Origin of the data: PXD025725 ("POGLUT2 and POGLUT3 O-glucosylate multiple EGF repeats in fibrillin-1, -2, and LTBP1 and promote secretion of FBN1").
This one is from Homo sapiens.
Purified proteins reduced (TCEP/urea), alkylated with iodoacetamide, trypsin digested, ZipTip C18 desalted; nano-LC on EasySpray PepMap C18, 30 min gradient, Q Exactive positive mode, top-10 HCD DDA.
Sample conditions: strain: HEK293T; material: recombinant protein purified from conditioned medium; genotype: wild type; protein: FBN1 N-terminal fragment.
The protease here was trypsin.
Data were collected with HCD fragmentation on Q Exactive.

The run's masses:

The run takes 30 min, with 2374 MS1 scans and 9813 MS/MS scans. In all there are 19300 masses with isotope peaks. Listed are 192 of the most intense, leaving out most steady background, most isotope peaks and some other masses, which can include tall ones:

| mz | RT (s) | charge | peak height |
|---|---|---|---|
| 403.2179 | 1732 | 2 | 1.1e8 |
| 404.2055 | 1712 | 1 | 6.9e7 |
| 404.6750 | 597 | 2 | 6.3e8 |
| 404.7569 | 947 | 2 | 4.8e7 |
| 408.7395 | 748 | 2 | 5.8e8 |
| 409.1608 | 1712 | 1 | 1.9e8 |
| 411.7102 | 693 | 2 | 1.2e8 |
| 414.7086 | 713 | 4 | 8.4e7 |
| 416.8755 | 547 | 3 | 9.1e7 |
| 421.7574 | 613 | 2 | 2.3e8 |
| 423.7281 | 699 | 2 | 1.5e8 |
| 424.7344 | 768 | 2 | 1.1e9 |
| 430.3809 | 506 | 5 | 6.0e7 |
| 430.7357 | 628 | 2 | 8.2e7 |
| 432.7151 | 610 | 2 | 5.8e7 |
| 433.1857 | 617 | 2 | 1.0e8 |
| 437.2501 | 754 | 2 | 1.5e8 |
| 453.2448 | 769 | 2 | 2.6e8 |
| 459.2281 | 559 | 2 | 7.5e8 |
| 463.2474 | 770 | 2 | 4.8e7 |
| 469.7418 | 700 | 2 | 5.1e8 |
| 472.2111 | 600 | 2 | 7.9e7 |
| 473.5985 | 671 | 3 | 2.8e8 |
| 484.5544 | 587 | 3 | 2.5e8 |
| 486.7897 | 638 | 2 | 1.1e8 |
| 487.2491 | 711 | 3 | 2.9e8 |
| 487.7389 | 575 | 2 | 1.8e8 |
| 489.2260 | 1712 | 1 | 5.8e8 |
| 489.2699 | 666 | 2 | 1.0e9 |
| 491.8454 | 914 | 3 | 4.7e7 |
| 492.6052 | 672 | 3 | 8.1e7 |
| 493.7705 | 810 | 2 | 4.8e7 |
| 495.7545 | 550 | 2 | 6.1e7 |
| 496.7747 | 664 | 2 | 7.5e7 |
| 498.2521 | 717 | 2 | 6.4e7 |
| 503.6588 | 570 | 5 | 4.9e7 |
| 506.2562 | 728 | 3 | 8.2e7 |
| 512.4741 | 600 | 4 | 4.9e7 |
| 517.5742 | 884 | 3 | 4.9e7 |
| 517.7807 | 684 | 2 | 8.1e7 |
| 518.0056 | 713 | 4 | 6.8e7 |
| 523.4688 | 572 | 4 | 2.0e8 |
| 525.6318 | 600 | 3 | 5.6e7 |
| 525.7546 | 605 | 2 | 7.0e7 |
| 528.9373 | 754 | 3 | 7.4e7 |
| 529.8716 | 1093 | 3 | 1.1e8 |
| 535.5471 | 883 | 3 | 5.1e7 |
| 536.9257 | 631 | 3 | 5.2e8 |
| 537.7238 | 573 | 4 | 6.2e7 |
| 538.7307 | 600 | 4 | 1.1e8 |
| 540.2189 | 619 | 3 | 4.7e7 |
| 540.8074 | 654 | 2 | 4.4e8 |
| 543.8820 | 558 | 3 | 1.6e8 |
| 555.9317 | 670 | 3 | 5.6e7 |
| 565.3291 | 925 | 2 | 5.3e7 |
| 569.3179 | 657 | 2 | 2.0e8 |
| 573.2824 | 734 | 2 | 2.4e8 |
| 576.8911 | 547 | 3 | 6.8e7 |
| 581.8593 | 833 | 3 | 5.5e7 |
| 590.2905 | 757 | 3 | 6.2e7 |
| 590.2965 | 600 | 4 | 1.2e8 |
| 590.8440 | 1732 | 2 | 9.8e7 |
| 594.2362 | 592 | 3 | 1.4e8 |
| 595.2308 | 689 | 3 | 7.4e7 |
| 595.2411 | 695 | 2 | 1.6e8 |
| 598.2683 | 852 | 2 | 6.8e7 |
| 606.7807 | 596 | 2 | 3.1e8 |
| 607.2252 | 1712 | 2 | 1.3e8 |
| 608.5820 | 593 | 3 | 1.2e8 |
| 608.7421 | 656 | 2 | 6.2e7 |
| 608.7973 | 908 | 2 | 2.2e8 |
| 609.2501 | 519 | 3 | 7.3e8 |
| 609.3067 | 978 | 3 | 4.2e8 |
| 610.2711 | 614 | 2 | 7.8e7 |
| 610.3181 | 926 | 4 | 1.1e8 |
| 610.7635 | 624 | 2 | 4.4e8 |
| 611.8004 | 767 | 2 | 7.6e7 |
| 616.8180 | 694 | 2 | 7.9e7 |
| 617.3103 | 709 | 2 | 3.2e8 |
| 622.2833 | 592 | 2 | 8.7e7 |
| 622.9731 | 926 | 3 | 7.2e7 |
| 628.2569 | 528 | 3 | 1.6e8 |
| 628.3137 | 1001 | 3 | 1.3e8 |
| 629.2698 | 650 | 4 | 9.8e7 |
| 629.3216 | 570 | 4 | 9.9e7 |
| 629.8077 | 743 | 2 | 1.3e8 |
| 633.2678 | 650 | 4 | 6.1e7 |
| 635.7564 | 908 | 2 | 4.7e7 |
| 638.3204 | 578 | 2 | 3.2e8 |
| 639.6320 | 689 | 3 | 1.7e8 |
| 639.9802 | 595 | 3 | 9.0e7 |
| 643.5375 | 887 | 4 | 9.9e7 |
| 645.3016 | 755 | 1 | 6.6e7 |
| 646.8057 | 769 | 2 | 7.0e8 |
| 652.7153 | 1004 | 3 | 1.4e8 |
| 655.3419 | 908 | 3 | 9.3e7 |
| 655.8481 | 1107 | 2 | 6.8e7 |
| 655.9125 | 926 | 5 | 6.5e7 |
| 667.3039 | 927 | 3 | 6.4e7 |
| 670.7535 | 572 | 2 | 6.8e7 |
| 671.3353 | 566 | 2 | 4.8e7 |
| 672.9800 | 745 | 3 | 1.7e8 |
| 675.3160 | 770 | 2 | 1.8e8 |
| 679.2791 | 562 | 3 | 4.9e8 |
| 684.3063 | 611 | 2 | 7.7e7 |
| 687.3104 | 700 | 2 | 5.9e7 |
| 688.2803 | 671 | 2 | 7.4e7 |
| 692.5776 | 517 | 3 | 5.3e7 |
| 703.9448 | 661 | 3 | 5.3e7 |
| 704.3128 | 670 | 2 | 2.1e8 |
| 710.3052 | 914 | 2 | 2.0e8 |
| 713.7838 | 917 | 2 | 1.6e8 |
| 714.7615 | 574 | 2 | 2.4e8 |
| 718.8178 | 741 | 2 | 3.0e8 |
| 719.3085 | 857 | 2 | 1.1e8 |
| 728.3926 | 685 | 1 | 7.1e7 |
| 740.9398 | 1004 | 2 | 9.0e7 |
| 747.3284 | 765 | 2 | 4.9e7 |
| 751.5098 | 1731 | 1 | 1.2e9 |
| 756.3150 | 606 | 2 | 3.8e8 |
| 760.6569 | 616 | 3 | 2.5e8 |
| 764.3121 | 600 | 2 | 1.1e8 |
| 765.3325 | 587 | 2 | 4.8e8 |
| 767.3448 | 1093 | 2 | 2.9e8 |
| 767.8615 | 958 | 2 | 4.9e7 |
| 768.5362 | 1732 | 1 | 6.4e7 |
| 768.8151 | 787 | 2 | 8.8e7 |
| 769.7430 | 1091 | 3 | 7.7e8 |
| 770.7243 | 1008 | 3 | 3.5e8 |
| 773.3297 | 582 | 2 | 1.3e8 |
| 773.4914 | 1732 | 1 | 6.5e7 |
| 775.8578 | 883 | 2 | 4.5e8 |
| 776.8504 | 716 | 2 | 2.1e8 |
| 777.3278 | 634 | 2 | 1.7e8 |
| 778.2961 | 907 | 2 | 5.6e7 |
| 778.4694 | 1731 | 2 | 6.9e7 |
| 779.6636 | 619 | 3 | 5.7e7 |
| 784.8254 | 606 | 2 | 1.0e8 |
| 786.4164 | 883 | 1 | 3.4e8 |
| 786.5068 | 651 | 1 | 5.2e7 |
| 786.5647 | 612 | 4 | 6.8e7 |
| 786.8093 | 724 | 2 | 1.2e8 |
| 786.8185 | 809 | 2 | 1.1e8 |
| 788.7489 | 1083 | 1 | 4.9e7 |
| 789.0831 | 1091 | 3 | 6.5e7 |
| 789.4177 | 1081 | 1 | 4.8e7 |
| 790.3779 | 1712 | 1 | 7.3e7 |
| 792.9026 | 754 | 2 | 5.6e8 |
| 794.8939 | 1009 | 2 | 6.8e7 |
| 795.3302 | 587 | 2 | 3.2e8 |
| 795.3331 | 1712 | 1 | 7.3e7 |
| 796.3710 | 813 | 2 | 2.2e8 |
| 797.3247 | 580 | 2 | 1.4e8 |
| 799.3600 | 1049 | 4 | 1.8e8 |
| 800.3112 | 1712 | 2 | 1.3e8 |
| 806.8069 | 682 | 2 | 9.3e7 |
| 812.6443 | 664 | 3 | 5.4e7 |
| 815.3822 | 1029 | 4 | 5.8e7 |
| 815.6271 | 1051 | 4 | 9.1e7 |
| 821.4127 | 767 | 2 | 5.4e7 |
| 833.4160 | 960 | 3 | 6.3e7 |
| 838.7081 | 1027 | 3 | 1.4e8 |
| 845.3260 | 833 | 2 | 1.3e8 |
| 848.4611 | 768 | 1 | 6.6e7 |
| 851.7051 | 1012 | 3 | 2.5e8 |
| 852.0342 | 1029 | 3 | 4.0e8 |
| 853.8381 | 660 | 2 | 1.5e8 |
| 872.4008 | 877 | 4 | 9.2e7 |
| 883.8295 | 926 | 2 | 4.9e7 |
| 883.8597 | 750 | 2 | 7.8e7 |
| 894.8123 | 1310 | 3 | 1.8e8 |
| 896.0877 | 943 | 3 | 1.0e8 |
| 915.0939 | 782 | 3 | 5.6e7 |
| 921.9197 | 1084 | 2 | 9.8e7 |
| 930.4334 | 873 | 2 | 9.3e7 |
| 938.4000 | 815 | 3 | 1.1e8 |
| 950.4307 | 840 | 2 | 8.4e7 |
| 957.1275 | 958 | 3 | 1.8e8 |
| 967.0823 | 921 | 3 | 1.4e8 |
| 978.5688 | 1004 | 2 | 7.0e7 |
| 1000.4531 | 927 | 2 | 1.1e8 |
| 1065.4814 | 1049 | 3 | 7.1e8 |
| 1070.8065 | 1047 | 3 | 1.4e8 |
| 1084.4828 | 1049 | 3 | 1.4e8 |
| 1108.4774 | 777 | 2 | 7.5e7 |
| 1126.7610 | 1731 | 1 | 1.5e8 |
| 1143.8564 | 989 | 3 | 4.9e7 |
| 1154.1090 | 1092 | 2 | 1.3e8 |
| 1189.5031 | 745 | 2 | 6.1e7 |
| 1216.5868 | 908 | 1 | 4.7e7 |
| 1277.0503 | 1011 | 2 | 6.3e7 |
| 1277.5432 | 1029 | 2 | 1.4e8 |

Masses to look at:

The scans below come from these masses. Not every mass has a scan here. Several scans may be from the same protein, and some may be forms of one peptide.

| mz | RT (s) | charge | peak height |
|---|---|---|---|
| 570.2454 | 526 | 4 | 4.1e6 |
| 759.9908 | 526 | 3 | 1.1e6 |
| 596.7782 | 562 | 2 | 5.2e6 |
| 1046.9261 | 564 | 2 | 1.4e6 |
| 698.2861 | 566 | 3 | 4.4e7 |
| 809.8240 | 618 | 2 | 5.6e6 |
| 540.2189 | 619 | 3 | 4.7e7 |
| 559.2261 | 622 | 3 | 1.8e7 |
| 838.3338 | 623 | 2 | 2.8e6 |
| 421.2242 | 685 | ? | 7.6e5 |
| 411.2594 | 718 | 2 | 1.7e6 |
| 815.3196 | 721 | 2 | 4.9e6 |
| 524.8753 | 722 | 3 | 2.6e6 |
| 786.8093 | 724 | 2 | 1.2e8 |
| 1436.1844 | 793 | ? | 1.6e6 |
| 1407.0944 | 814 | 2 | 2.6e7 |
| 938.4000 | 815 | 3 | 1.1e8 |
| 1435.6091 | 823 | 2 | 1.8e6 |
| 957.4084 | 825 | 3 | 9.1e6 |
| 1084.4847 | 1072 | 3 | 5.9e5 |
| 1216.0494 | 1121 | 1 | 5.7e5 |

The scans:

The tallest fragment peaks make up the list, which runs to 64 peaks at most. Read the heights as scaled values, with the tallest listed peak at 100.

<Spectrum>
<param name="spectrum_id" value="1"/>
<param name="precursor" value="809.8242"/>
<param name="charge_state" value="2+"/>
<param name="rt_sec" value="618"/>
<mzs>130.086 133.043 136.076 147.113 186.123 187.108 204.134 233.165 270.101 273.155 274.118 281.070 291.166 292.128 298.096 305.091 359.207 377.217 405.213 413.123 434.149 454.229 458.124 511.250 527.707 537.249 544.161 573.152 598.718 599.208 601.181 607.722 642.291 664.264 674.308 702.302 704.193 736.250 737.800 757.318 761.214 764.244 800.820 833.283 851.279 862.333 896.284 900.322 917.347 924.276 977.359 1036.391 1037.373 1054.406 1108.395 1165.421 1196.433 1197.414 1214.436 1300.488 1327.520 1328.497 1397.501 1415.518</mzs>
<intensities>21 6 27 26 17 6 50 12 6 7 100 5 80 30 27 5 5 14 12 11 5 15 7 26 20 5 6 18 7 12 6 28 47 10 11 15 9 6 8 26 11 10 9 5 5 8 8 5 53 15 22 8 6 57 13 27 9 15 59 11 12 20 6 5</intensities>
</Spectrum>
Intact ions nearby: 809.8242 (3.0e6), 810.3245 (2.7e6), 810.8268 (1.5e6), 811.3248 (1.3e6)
Peptide: GSFIC(+57.02)HC(+57.02)DMGYSGK
Estimated confidence: very high
Lower-ranked matches: none close
Peak identities: 130.086: y1-NH3; 133.043: C(cam) immonium; 136.076: Y immonium; 147.113: y1; 186.123: y2-H2O; 187.108: y2-NH3; 204.134: y2; 270.101: C(+57.02)H-CO internal; 273.155: y3-H2O; 274.118: b3-H2O; 291.166: y3; 292.128: b3; 298.096: C(+57.02)H internal; 377.217: a4; 405.213: b4; 413.123: HC(+57.02)D internal; 454.229: y4; 458.124: C(+57.02)HC(+57.02) internal; 511.250: y5; 527.707: y9(2+); 544.161: HC(+57.02)DM internal; 573.152: C(+57.02)HC(+57.02)D internal; 598.718: y10-H2O(2+); 599.208: y10-NH3(2+); 607.722: y10(2+); 642.291: y6; 664.264: y11(2+); 674.308: a6; 702.302: b6; 737.800: y12(2+); 757.318: y7; 800.820: p-H2O(2+); 862.333: b7; 900.322: y8-NH3; 917.347: y8; 977.359: b8; 1036.391: y9-H2O; 1037.373: y9-NH3; 1054.406: y9; 1108.395: b9; 1165.421: b10; 1196.433: y10-H2O; 1197.414: y10-NH3; 1214.436: y10; 1327.520: y11; 1397.501: b12-H2O; 1415.518: b12

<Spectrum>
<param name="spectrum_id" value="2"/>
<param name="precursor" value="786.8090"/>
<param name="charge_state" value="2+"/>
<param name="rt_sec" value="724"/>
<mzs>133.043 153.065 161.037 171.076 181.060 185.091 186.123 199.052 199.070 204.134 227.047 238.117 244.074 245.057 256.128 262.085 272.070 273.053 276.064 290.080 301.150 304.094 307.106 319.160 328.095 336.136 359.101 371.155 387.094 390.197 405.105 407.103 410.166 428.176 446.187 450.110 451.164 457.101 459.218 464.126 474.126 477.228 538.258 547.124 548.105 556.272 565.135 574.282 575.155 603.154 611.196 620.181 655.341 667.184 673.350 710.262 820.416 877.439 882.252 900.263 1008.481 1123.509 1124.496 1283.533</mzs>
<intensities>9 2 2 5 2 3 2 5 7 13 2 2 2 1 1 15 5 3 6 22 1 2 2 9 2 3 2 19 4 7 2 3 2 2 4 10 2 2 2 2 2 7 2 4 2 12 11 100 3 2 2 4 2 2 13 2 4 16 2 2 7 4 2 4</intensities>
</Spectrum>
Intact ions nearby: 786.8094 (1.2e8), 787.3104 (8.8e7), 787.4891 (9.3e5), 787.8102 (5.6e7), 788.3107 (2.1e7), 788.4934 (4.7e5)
Peptide: C(+57.02)EC(+57.02)DMGFVPSADGK
Estimated confidence: very high
Lower-ranked matches: none close
Peak identities: 133.043: a1; 185.091: PS internal; 186.123: y2-H2O; 204.134: y2; 238.117: PSA-H2O internal; 256.128: PSA internal; 262.085: a2; 272.070: b2-H2O; 276.064: C(+57.02)D internal; 290.080: b2; 301.150: y3-H2O; 304.094: DMG internal; 319.160: y3; 336.136: MGF internal; 371.155: PSAD internal; 387.094: EC(+57.02)D-H2O internal; 390.197: y4; 405.105: EC(+57.02)D internal; 407.103: C(+57.02)DM internal; 428.176: PSADG internal; 450.110: b3; 451.164: DMGF internal; 459.218: y5-H2O; 464.126: C(+57.02)DMG internal; 477.228: y5; 547.124: b4-H2O; 556.272: y6-H2O; 565.135: b4; 574.282: y6; 655.341: y7-H2O; 673.350: y7; 820.416: y8; 877.439: y9; 882.252: b7-H2O; 900.263: b7; 1008.481: y10; 1123.509: y11; 1283.533: y12

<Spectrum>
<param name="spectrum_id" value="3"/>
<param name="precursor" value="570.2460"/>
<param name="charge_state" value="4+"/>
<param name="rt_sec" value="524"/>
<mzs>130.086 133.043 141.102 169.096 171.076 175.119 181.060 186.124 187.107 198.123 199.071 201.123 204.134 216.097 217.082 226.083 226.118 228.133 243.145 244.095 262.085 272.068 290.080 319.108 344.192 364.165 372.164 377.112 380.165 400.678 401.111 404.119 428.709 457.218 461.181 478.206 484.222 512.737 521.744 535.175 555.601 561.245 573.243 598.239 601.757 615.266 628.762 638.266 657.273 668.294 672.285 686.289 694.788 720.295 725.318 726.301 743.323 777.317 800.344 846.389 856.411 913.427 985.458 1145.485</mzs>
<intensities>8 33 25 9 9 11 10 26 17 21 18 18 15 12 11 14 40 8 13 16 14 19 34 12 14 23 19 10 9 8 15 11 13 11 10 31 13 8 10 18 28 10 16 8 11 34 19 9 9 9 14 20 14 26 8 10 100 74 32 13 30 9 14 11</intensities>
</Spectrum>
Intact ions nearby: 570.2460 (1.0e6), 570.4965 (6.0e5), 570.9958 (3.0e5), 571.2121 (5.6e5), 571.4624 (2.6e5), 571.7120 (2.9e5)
Peptide: (+57.02)-GKTGC(+57.02)TDINEC(+57.02)EIGAHNC(+57.02)GK
Estimated confidence: moderate
Lower-ranked matches: none close
Peak identities: 130.086: y1-NH3; 133.043: C(cam) immonium; 186.124: y2-H2O; 187.107: y2-NH3; 199.071: TD-H2O internal; 204.134: y2; 216.097: NE-CO internal; 217.082: TD internal; 226.083: NE-H2O internal; 226.118: b2-NH3; 228.133: IN internal; 243.145: b2; 244.095: NE internal; 262.085: C(+57.02)T internal; 272.068: EC(+57.02)-H2O internal; 290.080: EC(+57.02) internal; 319.108: TGC(+57.02) internal; 344.192: b3; 364.165: y3; 372.164: y7(2+); 377.112: C(+57.02)TD internal; 380.165: GAHN internal; 428.709: y8(2+); 461.181: y4-NH3; 478.206: y4; 484.222: y9-H2O(2+); 561.245: b5; 573.243: y10(2+); 598.239: y5-NH3; 615.266: y5; 628.762: y11-H2O(2+); 638.266: b11-H2O(2+); 694.788: y12(2+); 726.301: y7-NH3; 743.323: y7; 777.317: b7; 856.411: y8; 985.458: y9; 1145.485: y10

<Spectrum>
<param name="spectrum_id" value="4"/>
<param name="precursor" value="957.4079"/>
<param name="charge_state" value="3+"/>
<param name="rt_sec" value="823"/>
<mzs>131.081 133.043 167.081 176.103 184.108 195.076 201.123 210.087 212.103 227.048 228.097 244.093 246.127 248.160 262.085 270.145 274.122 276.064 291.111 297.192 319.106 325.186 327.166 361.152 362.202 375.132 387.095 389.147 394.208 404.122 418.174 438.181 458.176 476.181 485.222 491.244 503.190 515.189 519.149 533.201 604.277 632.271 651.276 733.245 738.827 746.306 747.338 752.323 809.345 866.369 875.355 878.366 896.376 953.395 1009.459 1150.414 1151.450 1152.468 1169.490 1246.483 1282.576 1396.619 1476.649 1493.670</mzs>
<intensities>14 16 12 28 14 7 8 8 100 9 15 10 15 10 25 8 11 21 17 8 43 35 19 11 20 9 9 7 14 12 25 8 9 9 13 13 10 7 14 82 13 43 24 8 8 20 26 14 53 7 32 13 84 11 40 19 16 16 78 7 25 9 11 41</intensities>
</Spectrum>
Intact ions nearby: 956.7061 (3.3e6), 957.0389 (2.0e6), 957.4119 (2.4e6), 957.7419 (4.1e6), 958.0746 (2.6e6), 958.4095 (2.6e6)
Peptide: (+57.02)-TC(+57.02)VDVNEC(+57.02)DLNPNIC(+57.02)LSGTC(+57.02)ENTK
Estimated confidence: moderate
Lower-ranked matches: none close
Peak identities: 131.081: a1; 133.043: C(cam) immonium; 184.108: NP-CO internal; 201.123: LS internal; 212.103: NP internal; 244.093: NE internal; 246.127: y4(2+); 248.160: y2; 262.085: TC(+57.02) internal; 274.122: IC(+57.02) internal; 276.064: C(+57.02)D internal; 291.111: a2; 319.106: b2; 325.186: LNP internal; 361.152: C(+57.02)LS internal; 362.202: y3; 375.132: C(+57.02)VD internal; 389.147: C(+57.02)DL internal; 404.122: NEC(+57.02) internal; 418.174: b3; 491.244: y4; 503.190: VNEC(+57.02) internal; 515.189: b4-H2O; 519.149: NEC(+57.02)D internal; 533.201: b4; 604.277: a5; 632.271: b5; 651.276: y5; 738.827: y13-NH3(2+); 746.306: b6; 747.338: y13(2+); 752.323: y6; 809.345: y7; 875.355: b7; 878.366: y8-H2O; 896.376: y8; 1009.459: y9; 1150.414: b9; 1152.468: y10-NH3; 1169.490: y10; 1282.576: y11; 1396.619: y12; 1476.649: y13-NH3; 1493.670: y13

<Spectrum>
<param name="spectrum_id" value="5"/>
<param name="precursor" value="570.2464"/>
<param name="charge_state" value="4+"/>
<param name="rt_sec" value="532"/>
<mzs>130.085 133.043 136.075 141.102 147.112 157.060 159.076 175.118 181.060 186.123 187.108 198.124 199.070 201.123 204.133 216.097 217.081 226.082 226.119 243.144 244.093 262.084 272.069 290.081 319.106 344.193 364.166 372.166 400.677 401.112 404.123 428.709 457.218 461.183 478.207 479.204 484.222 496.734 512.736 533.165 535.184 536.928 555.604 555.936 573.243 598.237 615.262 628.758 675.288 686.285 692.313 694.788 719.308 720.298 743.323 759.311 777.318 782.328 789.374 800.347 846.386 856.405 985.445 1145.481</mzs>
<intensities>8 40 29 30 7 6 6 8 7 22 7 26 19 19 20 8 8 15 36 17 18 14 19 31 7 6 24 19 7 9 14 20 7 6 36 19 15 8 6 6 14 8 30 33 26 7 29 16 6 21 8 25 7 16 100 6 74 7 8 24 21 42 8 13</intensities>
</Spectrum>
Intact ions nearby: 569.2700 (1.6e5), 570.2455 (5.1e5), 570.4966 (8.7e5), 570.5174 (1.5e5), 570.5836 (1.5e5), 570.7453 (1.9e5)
Peptide: (+57.02)-GKTGC(+57.02)TDINEC(+57.02)EIGAHNC(+57.02)GK
Estimated confidence: moderate
Lower-ranked matches: GK(+57.02)TGC(+57.02)TDINEC(+57.02)EIGAHNC(+57.02)GK, very low
The peaks do not settle the modification site.
Peak identities, taking the likeliest candidate: 130.085: y1-NH3; 133.043: C(cam) immonium; 147.112: y1; 159.076: TG internal; 186.123: y2-H2O; 187.108: y2-NH3; 199.070: TD-H2O internal; 204.133: y2; 216.097: NE-CO internal; 217.081: TD internal; 226.082: NE-H2O internal; 226.119: b2-NH3; 243.144: b2; 244.093: NE internal; 262.084: C(+57.02)T internal; 272.069: EC(+57.02)-H2O internal; 290.081: EC(+57.02) internal; 319.106: TGC(+57.02) internal; 344.193: b3; 364.166: y3; 372.166: y7(2+); 404.123: NEC(+57.02) internal; 428.709: y8(2+); 461.183: y4-NH3; 478.207: y4; 484.222: y9-H2O(2+); 533.165: NEC(+57.02)E internal; 573.243: y10(2+); 598.237: y5-NH3; 615.262: y5; 628.758: y11-H2O(2+); 686.285: y12-NH3(2+); 694.788: y12(2+); 743.323: y7; 759.311: b7-H2O; 777.318: b7; 856.405: y8; 985.445: y9; 1145.481: y10

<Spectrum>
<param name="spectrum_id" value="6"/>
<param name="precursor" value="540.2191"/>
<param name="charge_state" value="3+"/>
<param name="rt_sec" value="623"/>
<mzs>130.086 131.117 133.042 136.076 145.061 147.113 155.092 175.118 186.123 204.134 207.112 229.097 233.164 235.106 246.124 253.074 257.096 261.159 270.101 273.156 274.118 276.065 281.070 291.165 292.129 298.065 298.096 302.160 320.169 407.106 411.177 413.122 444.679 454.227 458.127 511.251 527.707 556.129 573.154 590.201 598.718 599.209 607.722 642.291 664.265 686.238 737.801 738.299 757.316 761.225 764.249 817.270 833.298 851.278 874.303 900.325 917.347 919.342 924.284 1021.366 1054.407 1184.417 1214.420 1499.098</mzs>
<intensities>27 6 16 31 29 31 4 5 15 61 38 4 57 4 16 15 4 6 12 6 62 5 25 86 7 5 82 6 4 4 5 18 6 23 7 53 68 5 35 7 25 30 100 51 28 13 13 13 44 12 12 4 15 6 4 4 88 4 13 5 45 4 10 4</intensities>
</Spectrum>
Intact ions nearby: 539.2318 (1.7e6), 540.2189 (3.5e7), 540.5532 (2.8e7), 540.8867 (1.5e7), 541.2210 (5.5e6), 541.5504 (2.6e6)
Same neutral mass as scan 1, in a different charge state and at about the same time. Shared peaks include scan 1's y6, y7, y8, y9, y9(2+), y10(2+), y11(2+) and y12(2+).
Peptide: GSFIC(+57.02)HC(+57.02)DMGYSGK
Estimated confidence: very high
Lower-ranked matches: none close
Peak identities: 130.086: y1-NH3; 133.042: C(cam) immonium; 136.076: Y immonium; 145.061: b2; 147.113: y1; 186.123: y2-H2O; 204.134: y2; 207.112: SF-CO internal; 233.164: FI-CO internal; 235.106: SF internal; 261.159: FI internal; 270.101: C(+57.02)H-CO internal; 273.156: y3-H2O; 274.118: b3-H2O; 276.065: C(+57.02)D internal; 291.165: y3; 292.129: b3; 298.096: C(+57.02)H internal; 407.106: C(+57.02)DM internal; 413.122: HC(+57.02)D internal; 454.227: y4; 458.127: C(+57.02)HC(+57.02) internal; 511.251: y5; 527.707: y9(2+); 573.154: C(+57.02)HC(+57.02)D internal; 598.718: y10-H2O(2+); 599.209: y10-NH3(2+); 607.722: y10(2+); 642.291: y6; 664.265: y11(2+); 737.801: y12(2+); 738.299: y12(2+) isotope; 757.316: y7; 900.325: y8-NH3; 917.347: y8; 1054.407: y9

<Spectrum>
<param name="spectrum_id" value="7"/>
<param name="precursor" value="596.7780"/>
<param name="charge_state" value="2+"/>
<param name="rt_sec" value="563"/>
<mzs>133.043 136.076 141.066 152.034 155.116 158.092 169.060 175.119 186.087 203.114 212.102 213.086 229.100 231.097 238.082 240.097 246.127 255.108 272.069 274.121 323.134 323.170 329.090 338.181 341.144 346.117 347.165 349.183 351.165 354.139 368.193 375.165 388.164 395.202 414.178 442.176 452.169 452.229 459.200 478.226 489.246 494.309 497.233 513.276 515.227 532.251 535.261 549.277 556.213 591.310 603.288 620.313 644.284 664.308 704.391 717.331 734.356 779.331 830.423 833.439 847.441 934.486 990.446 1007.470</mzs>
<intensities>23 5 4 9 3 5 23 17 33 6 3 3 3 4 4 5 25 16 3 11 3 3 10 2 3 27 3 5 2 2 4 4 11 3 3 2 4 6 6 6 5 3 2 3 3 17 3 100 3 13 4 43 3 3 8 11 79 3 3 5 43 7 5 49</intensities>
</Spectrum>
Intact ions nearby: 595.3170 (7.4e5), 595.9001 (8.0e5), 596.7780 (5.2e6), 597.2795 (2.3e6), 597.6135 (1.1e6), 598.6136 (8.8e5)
Peptide: GQC(+57.02)LNAPGGYR
Estimated confidence: very high
Lower-ranked matches: none close
Peak identities: 133.043: C(cam) immonium; 136.076: Y immonium; 158.092: a2; 169.060: b2-NH3; 175.119: y1; 186.087: b2; 212.102: PGG internal; 246.127: C(+57.02)L-CO internal; 274.121: C(+57.02)L internal; 329.090: b3-NH3; 338.181: y2; 346.117: b3; 375.165: PGGY internal; 388.164: C(+57.02)LN internal; 395.202: y3; 442.176: b4-NH3; 452.229: y4; 459.200: b4; 532.251: y5-NH3; 549.277: y5; 556.213: b5-NH3; 603.288: y6-NH3; 620.313: y6; 644.284: b6; 717.331: y7-NH3; 734.356: y7; 847.441: y8; 990.446: y9-NH3; 1007.470: y9

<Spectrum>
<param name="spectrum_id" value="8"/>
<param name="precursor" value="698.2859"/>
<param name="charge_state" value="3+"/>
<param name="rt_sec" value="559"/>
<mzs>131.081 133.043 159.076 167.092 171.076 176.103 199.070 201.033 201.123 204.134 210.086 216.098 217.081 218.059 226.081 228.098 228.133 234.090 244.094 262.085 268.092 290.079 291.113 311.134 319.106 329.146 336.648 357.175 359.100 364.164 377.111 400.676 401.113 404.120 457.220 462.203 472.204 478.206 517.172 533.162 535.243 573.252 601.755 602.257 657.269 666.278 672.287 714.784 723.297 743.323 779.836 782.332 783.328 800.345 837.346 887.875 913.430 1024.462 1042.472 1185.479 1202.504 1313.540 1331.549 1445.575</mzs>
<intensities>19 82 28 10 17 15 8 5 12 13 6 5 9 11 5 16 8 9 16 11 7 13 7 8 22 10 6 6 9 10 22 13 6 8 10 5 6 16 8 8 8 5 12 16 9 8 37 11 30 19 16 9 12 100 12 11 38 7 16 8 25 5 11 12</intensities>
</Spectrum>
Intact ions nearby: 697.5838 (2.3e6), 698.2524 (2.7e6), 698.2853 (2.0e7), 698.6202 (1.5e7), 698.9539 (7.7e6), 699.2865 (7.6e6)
Peptide: TGC(+57.02)TDINEC(+57.02)EIGAH(+57.02)NC(+57.02)GK
Estimated confidence: high
Lower-ranked matches: none close
Peak identities: 131.081: a2; 133.043: C(cam) immonium; 159.076: b2; 199.070: TD-H2O internal; 204.134: y2; 216.098: NE-CO internal; 217.081: TD internal; 218.059: GC(+57.02) internal; 226.081: NE-H2O internal; 228.133: IN internal; 234.090: C(+57.02)T-CO internal; 244.094: NE internal; 262.085: C(+57.02)T internal; 290.079: EC(+57.02) internal; 291.113: a3; 319.106: b3; 336.648: y5(2+); 357.175: INE internal; 359.100: C(+57.02)TD-H2O internal; 364.164: y3; 377.111: C(+57.02)TD internal; 400.676: y7(2+); 404.120: NEC(+57.02) internal; 457.220: y8(2+); 472.204: DINE internal; 478.206: y4; 517.172: b5-H2O; 533.162: NEC(+57.02)E internal; 601.755: y10(2+); 602.257: y10(2+) isotope; 657.269: y11-H2O(2+); 666.278: y11(2+); 672.287: y5; 714.784: y12-NH3(2+); 723.297: y12(2+); 743.323: y6; 779.836: y13(2+); 800.345: y7; 837.346: y14(2+); 887.875: y15(2+); 913.430: y8; 1024.462: y9-H2O; 1042.472: y9; 1185.479: y10-NH3; 1202.504: y10; 1313.540: y11-H2O; 1331.549: y11; 1445.575: y12

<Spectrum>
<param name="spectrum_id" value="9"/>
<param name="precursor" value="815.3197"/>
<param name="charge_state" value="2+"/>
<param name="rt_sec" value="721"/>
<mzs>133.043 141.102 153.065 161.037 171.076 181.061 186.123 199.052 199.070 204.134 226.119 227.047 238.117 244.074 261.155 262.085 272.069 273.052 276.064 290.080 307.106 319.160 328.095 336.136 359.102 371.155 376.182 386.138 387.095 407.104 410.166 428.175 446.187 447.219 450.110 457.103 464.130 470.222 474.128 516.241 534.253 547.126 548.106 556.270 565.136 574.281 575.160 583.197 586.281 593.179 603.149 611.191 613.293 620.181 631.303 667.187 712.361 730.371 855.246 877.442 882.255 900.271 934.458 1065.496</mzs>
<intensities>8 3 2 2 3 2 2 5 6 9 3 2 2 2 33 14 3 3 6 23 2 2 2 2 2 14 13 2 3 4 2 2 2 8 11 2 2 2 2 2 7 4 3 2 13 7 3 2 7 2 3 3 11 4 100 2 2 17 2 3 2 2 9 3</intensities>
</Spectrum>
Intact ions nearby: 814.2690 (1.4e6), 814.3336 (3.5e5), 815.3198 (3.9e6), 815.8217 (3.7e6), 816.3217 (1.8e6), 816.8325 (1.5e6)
Compared with scan 2, this peptide measures about 57.02 Da heavier. The peaks in common include scan 2's b2, b3, b4 and b7. Moved by the same mass: scan 2's y2 to 261.155, y3 to 376.182, y4 to 447.219, y5 to 534.253, y6 to 631.303.
Peptide: C(+57.02)EC(+57.02)DMGFVPSADGK(+57.02)
Estimated confidence: moderate
Lower-ranked matches: none close
Peak identities: 133.043: a1; 186.123: y1-H2O; 204.134: y1; 261.155: y2; 262.085: a2; 272.069: b2-H2O; 276.064: C(+57.02)D internal; 290.080: b2; 336.136: MGF internal; 371.155: PSAD internal; 376.182: y3; 407.104: C(+57.02)DM internal; 428.175: PSADG internal; 447.219: y4; 450.110: b3; 516.241: y5-H2O; 534.253: y5; 547.126: b4-H2O; 565.136: b4; 613.293: y6-H2O; 631.303: y6; 712.361: y7-H2O; 730.371: y7; 877.442: y8; 882.255: b7-H2O; 900.271: b7; 934.458: y9; 1065.496: y10

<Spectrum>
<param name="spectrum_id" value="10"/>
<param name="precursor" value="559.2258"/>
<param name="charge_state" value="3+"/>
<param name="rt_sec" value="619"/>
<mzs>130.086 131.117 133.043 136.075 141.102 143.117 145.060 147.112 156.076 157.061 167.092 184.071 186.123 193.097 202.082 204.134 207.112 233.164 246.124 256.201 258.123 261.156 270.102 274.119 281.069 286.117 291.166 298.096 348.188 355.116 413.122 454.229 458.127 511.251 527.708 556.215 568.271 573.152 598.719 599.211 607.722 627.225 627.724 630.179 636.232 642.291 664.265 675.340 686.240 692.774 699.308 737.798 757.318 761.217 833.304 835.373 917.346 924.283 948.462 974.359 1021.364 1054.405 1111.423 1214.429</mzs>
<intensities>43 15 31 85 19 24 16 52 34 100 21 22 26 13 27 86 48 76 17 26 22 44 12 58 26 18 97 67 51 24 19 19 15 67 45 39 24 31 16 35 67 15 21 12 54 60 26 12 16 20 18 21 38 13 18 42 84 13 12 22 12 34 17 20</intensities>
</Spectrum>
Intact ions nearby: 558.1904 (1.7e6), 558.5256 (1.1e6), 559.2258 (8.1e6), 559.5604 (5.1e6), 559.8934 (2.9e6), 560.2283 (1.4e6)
Peptide: unassigned

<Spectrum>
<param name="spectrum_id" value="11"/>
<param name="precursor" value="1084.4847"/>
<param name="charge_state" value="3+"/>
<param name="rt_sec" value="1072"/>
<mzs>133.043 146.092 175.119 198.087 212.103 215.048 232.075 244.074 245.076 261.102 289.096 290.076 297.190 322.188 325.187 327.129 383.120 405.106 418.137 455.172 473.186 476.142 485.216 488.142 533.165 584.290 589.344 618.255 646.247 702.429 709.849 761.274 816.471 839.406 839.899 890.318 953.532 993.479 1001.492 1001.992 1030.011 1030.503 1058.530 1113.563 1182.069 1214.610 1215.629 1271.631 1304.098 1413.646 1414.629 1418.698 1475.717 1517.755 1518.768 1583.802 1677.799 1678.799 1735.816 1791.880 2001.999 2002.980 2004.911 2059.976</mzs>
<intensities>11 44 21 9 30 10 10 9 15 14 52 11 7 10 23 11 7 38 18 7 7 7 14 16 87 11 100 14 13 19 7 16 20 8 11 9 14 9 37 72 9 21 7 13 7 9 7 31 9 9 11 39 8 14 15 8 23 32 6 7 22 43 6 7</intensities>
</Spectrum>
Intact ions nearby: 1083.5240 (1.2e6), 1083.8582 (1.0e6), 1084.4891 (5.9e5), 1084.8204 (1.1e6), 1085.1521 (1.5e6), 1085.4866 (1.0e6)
Peptide: (+57.02)-AC(+57.02)EDIDEC(+57.02)SLPNIC(+57.02)VFGTC(+57.02)HNLPGLFR
Estimated confidence: moderate
Lower-ranked matches: none close
Peak identities: 133.043: C(cam) immonium; 175.119: y1; 212.103: PN internal; 245.076: ED internal; 261.102: a2; 289.096: b2; 322.188: y2; 325.187: LPN internal; 405.106: C(+57.02)ED internal; 418.137: b3; 473.186: EDID internal; 485.216: PNIC(+57.02) internal; 533.165: b4; 589.344: y5; 618.255: a5; 646.247: b5; 702.429: y6; 709.849: y12(2+); 761.274: b6; 816.471: y7; 839.406: y14(2+); 890.318: b7; 953.532: y8; 1001.492: y17(2+); 1001.992: y17(2+) isotope; 1113.563: y9; 1214.610: y10; 1271.631: y11; 1418.698: y12; 1517.755: y13; 1518.768: y13 isotope; 1677.799: y14; 1678.799: y14 isotope

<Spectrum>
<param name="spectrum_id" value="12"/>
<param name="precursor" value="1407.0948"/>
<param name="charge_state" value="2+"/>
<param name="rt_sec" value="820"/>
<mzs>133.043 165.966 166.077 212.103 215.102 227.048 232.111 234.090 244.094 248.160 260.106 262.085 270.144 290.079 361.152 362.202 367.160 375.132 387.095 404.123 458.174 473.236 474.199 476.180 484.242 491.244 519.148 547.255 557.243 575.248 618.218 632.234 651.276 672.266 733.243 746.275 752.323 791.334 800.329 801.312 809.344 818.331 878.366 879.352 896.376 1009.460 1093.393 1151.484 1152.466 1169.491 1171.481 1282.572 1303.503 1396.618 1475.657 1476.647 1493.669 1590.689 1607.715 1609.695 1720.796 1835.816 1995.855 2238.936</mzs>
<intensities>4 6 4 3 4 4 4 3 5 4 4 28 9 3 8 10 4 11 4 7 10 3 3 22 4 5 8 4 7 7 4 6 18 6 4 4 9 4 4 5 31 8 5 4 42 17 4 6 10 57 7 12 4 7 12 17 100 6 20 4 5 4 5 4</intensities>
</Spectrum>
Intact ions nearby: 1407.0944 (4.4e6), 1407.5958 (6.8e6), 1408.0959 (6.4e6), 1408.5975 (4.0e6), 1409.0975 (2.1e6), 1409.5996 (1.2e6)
Peptide: TC(+57.02)VDVNEC(+57.02)DLNPNIC(+57.02)LSGTC(+57.02)ENTK
Estimated confidence: very high
Lower-ranked matches: none close
Peak identities: 133.043: C(cam) immonium; 212.103: NP internal; 215.102: VD internal; 232.111: C(+57.02)V-CO internal; 234.090: a2; 244.094: NE internal; 248.160: y2; 260.106: C(+57.02)V internal; 262.085: b2; 290.079: EC(+57.02) internal; 361.152: b3; 362.202: y3; 375.132: C(+57.02)VD internal; 404.123: NEC(+57.02) internal; 458.174: b4-H2O; 473.236: y4-H2O; 474.199: C(+57.02)VDV internal; 476.180: b4; 491.244: y4; 519.148: NEC(+57.02)D internal; 547.255: a5; 557.243: b5-H2O; 575.248: b5; 651.276: y5; 672.266: b6-NH3; 752.323: y6; 791.334: y7-H2O; 800.329: b7-H2O; 801.312: b7-NH3; 809.344: y7; 818.331: b7; 878.366: y8-H2O; 879.352: y8-NH3; 896.376: y8; 1009.460: y9; 1093.393: b9; 1151.484: y10-H2O; 1152.466: y10-NH3; 1169.491: y10; 1282.572: y11; 1396.618: y12; 1475.657: y13-H2O; 1476.647: y13-NH3; 1493.669: y13; 1590.689: y14-NH3; 1607.715: y14; 1720.796: y15; 1835.816: y16; 1995.855: y17; 2238.936: y19

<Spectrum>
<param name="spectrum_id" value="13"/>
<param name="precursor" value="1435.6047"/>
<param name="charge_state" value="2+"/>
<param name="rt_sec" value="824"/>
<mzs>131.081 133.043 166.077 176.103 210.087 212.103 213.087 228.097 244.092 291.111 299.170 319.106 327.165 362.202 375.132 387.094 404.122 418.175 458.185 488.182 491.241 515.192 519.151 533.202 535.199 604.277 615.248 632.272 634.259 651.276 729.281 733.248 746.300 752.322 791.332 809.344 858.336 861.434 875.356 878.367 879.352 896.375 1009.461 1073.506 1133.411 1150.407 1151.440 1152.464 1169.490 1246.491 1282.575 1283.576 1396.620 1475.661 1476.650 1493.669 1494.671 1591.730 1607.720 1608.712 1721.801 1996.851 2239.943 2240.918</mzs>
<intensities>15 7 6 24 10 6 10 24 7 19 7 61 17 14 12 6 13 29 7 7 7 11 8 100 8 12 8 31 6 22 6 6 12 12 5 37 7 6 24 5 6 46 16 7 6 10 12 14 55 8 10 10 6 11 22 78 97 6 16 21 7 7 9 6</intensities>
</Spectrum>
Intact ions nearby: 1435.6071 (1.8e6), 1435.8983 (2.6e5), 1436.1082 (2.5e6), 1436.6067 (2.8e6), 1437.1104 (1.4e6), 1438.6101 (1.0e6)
Relative to scan 12, this peptide measures about 57.02 Da heavier. Shared peaks include scan 12's y7, y8, y9, y10, y11, y12, y13 and y14. Shifted by that mass: that scan's b2 to 319.106, b3 to 418.175, b4 to 533.202, b5 to 632.272, b7 to 875.356.
Peptide: (+57.02)-TC(+57.02)VDVNEC(+57.02)DLNPNIC(+57.02)LSGTC(+57.02)ENTK
Estimated confidence: high
Lower-ranked matches: none close
Peak identities: 131.081: a1; 133.043: C(cam) immonium; 212.103: NP internal; 244.092: NE internal; 291.111: a2; 319.106: b2; 362.202: y3; 375.132: C(+57.02)VD internal; 404.122: NEC(+57.02) internal; 418.175: b3; 458.185: DVNE internal; 491.241: y4; 515.192: b4-H2O; 519.151: NEC(+57.02)D internal; 533.202: b4; 604.277: a5; 632.272: b5; 651.276: y5; 729.281: b6-NH3; 752.322: y6; 791.332: y7-H2O; 809.344: y7; 858.336: b7-NH3; 875.356: b7; 878.367: y8-H2O; 879.352: y8-NH3; 896.375: y8; 1009.461: y9; 1150.407: b9; 1152.464: y10-NH3; 1169.490: y10; 1282.575: y11; 1283.576: y11 isotope; 1396.620: y12; 1475.661: y13-H2O; 1476.650: y13-NH3; 1493.669: y13; 1494.671: y13 isotope; 1607.720: y14; 1608.712: y14 isotope

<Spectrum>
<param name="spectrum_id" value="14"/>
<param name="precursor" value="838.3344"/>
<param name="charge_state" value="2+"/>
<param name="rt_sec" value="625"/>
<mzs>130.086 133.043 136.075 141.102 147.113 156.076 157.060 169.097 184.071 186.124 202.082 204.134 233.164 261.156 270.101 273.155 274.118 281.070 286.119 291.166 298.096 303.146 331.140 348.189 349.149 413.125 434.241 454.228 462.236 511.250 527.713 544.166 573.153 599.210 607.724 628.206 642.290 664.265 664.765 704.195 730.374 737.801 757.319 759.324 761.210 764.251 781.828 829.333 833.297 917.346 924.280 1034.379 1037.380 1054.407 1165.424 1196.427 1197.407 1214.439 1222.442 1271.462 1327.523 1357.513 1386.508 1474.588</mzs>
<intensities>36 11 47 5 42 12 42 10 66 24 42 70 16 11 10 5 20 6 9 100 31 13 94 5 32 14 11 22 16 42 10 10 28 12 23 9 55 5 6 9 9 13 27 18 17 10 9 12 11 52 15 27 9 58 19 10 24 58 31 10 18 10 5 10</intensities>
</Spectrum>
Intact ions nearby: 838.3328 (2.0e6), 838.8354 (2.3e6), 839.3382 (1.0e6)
Against scan 6, this peptide measures about 57.02 Da heavier. The peaks in common include that scan's y6, y7, y8, y9, y9(2+), y10(2+), y11(2+) and y12(2+). Shifted by that mass: that scan's b2 to 202.082, b3 to 349.149.
Peptide: (+57.02)-GSFIC(+57.02)HC(+57.02)DMGYSGK
Estimated confidence: moderate
Lower-ranked matches: none close
Peak identities: 130.086: y1-NH3; 133.043: C(cam) immonium; 136.075: Y immonium; 147.113: y1; 184.071: b2-H2O; 186.124: y2-H2O; 202.082: b2; 204.134: y2; 270.101: C(+57.02)H-CO internal; 273.155: y3-H2O; 291.166: y3; 298.096: C(+57.02)H internal; 331.140: b3-H2O; 348.189: SFI internal; 349.149: b3; 413.125: HC(+57.02)D internal; 434.241: a4; 454.228: y4; 462.236: b4; 511.250: y5; 527.713: y9(2+); 544.166: HC(+57.02)DM internal; 573.153: C(+57.02)HC(+57.02)D internal; 599.210: y10-NH3(2+); 607.724: y10(2+); 642.290: y6; 664.265: y11(2+); 664.765: y11(2+) isotope; 737.801: y12(2+); 757.319: y7; 759.324: b6; 829.333: p-H2O(2+); 917.346: y8; 1034.379: b8; 1037.380: y9-NH3; 1054.407: y9; 1165.424: b9; 1196.427: y10-H2O; 1197.407: y10-NH3; 1214.439: y10; 1222.442: b10; 1327.523: y11; 1474.588: y12

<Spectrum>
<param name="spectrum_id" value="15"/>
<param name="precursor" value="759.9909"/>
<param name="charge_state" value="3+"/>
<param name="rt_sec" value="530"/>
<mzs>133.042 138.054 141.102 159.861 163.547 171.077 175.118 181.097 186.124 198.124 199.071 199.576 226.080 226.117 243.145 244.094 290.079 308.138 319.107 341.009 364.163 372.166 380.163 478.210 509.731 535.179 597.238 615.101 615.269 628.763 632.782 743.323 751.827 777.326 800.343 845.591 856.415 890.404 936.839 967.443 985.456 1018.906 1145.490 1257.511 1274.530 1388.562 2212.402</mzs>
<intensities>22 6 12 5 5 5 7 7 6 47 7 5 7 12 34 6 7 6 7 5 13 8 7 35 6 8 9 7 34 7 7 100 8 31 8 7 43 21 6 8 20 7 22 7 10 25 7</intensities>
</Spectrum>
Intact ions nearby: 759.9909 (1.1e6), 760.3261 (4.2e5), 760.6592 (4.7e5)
Relative to scan 8, this peptide measures about 185.12 Da heavier. Shared peaks include that scan's y3 and y4. Shifted by that mass: scan 8's y7 to 985.456 (y9 here).
Peptide: (+57.02)-GKTGC(+57.02)TDINEC(+57.02)EIGAHNC(+57.02)GK
Estimated confidence: moderate
Lower-ranked matches: GK(+57.02)TGC(+57.02)TDINEC(+57.02)EIGAHNC(+57.02)GK, very low
The peaks do not settle the modification site.
Peak identities, taking the likeliest candidate: 133.042: C(cam) immonium; 186.124: y2-H2O; 226.117: b2-NH3; 243.145: b2; 244.094: NE internal; 290.079: EC(+57.02) internal; 308.138: y5(2+); 319.107: TGC(+57.02) internal; 364.163: y3; 372.166: y7(2+); 380.163: b7-H2O(2+); 478.210: y4; 615.269: y5; 628.763: y11-H2O(2+); 743.323: y7; 777.326: b7; 800.343: y14-NH3(2+); 856.415: y8; 890.404: b8; 967.443: y9-H2O; 985.456: y9; 1145.490: y10; 1257.511: y11-NH3; 1274.530: y11; 1388.562: y12

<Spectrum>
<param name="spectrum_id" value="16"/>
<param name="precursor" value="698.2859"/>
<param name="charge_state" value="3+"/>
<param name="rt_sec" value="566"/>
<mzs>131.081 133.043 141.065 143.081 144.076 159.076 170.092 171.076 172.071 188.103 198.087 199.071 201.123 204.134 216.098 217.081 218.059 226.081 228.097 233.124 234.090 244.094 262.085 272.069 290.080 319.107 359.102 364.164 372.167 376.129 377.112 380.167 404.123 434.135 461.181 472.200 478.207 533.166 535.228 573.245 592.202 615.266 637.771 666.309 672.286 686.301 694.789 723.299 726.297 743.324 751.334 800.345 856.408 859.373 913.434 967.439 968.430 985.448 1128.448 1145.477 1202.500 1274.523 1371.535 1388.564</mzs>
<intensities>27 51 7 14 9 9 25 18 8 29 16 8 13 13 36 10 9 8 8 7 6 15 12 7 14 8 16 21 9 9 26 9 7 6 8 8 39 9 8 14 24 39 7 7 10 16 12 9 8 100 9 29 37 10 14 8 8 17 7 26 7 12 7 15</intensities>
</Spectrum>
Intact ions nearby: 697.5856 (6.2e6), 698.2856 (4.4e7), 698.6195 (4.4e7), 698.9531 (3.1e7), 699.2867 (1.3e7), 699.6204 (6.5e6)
The same precursor as scan 8 and at about the same time. A modification may sit on another residue here, which would move the fragments between the two sites. Recurring here: that scan's y2, y3 and y4.
Peptide: (+57.02)-TGC(+57.02)TDINEC(+57.02)EIGAHNC(+57.02)GK
Estimated confidence: high
Lower-ranked matches: none close
Peak identities: 131.081: a1; 133.043: C(cam) immonium; 159.076: b1; 188.103: a2; 198.087: b2-H2O; 199.071: TD-H2O internal; 204.134: y2; 216.098: b2; 217.081: TD internal; 218.059: GC(+57.02) internal; 226.081: NE-H2O internal; 234.090: C(+57.02)T-CO internal; 244.094: NE internal; 262.085: C(+57.02)T internal; 272.069: EC(+57.02)-H2O internal; 290.080: EC(+57.02) internal; 319.107: GC(+57.02)T internal; 359.102: C(+57.02)TD-H2O internal; 364.164: y3; 372.167: y7(2+); 376.129: b3; 377.112: C(+57.02)TD internal; 380.167: GAHN internal; 404.123: NEC(+57.02) internal; 434.135: GC(+57.02)TD internal; 461.181: y4-NH3; 472.200: DINE internal; 478.207: y4; 533.166: NEC(+57.02)E internal; 573.245: y10(2+); 592.202: b5; 615.266: y5; 637.771: y11(2+); 686.301: y6; 694.789: y12(2+); 726.297: y7-NH3; 743.324: y7; 751.334: y13(2+); 856.408: y8; 859.373: y15(2+); 967.439: y9-H2O; 968.430: y9-NH3; 985.448: y9; 1128.448: y10-NH3; 1145.477: y10; 1274.523: y11; 1371.535: y12-NH3; 1388.564: y12

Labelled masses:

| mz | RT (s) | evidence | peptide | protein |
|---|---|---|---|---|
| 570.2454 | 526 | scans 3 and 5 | (+57.02)-GKTGC(+57.02)TDINEC(+57.02)EIGAHNC(+57.02)GK (uncertain) | FBN1, if the peptide is right |
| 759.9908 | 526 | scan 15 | (+57.02)-GKTGC(+57.02)TDINEC(+57.02)EIGAHNC(+57.02)GK (uncertain) | FBN1, if the peptide is right |
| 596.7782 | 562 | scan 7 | GQC(+57.02)LNAPGGYR | FBN1 (or a close relative) |
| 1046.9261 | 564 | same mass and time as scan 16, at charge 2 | (+57.02)-TGC(+57.02)TDINEC(+57.02)EIGAHNC(+57.02)GK | FBN1 |
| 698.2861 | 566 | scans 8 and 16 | TGC(+57.02)TDINEC(+57.02)EIGAH(+57.02)NC(+57.02)GK | FBN1 |
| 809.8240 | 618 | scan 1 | GSFIC(+57.02)HC(+57.02)DMGYSGK | FBN1 |
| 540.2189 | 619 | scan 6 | GSFIC(+57.02)HC(+57.02)DMGYSGK | FBN1 |
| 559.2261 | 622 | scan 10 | unlabelled | - |
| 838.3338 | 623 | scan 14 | (+57.02)-GSFIC(+57.02)HC(+57.02)DMGYSGK (uncertain) | FBN1, if the peptide is right |
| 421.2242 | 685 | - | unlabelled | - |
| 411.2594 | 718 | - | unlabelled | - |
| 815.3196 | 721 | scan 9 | C(+57.02)EC(+57.02)DMGFVPSADGK(+57.02) (uncertain) | FBN1, if the peptide is right |
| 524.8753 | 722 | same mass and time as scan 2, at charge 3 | C(+57.02)EC(+57.02)DMGFVPSADGK | FBN1 |
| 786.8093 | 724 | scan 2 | C(+57.02)EC(+57.02)DMGFVPSADGK | FBN1 |
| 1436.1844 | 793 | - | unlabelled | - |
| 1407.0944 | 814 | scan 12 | TC(+57.02)VDVNEC(+57.02)DLNPNIC(+57.02)LSGTC(+57.02)ENTK | FBN1 |
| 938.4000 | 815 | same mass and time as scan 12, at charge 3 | TC(+57.02)VDVNEC(+57.02)DLNPNIC(+57.02)LSGTC(+57.02)ENTK | FBN1 |
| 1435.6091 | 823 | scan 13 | (+57.02)-TC(+57.02)VDVNEC(+57.02)DLNPNIC(+57.02)LSGTC(+57.02)ENTK | FBN1 |
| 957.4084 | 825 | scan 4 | (+57.02)-TC(+57.02)VDVNEC(+57.02)DLNPNIC(+57.02)LSGTC(+57.02)ENTK (uncertain) | FBN1, if the peptide is right |
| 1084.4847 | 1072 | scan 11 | (+57.02)-AC(+57.02)EDIDEC(+57.02)SLPNIC(+57.02)VFGTC(+57.02)HNLPGLFR (uncertain) | FBN1, if the peptide is right |
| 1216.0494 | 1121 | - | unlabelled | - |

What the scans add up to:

- Scans 1, 2, 6, 7, 8, 12, 13 and 16: 5 peptides of Fibrillin-1 (FBN1, P35555). These scans cover residues 1277-1314, 1318-1335 and 1418-1442 of its 2871 residues. 1 of the peptides could also come from a close relative. Scans 3, 4, 5, 9, 11, 14 and 15 may belong here too.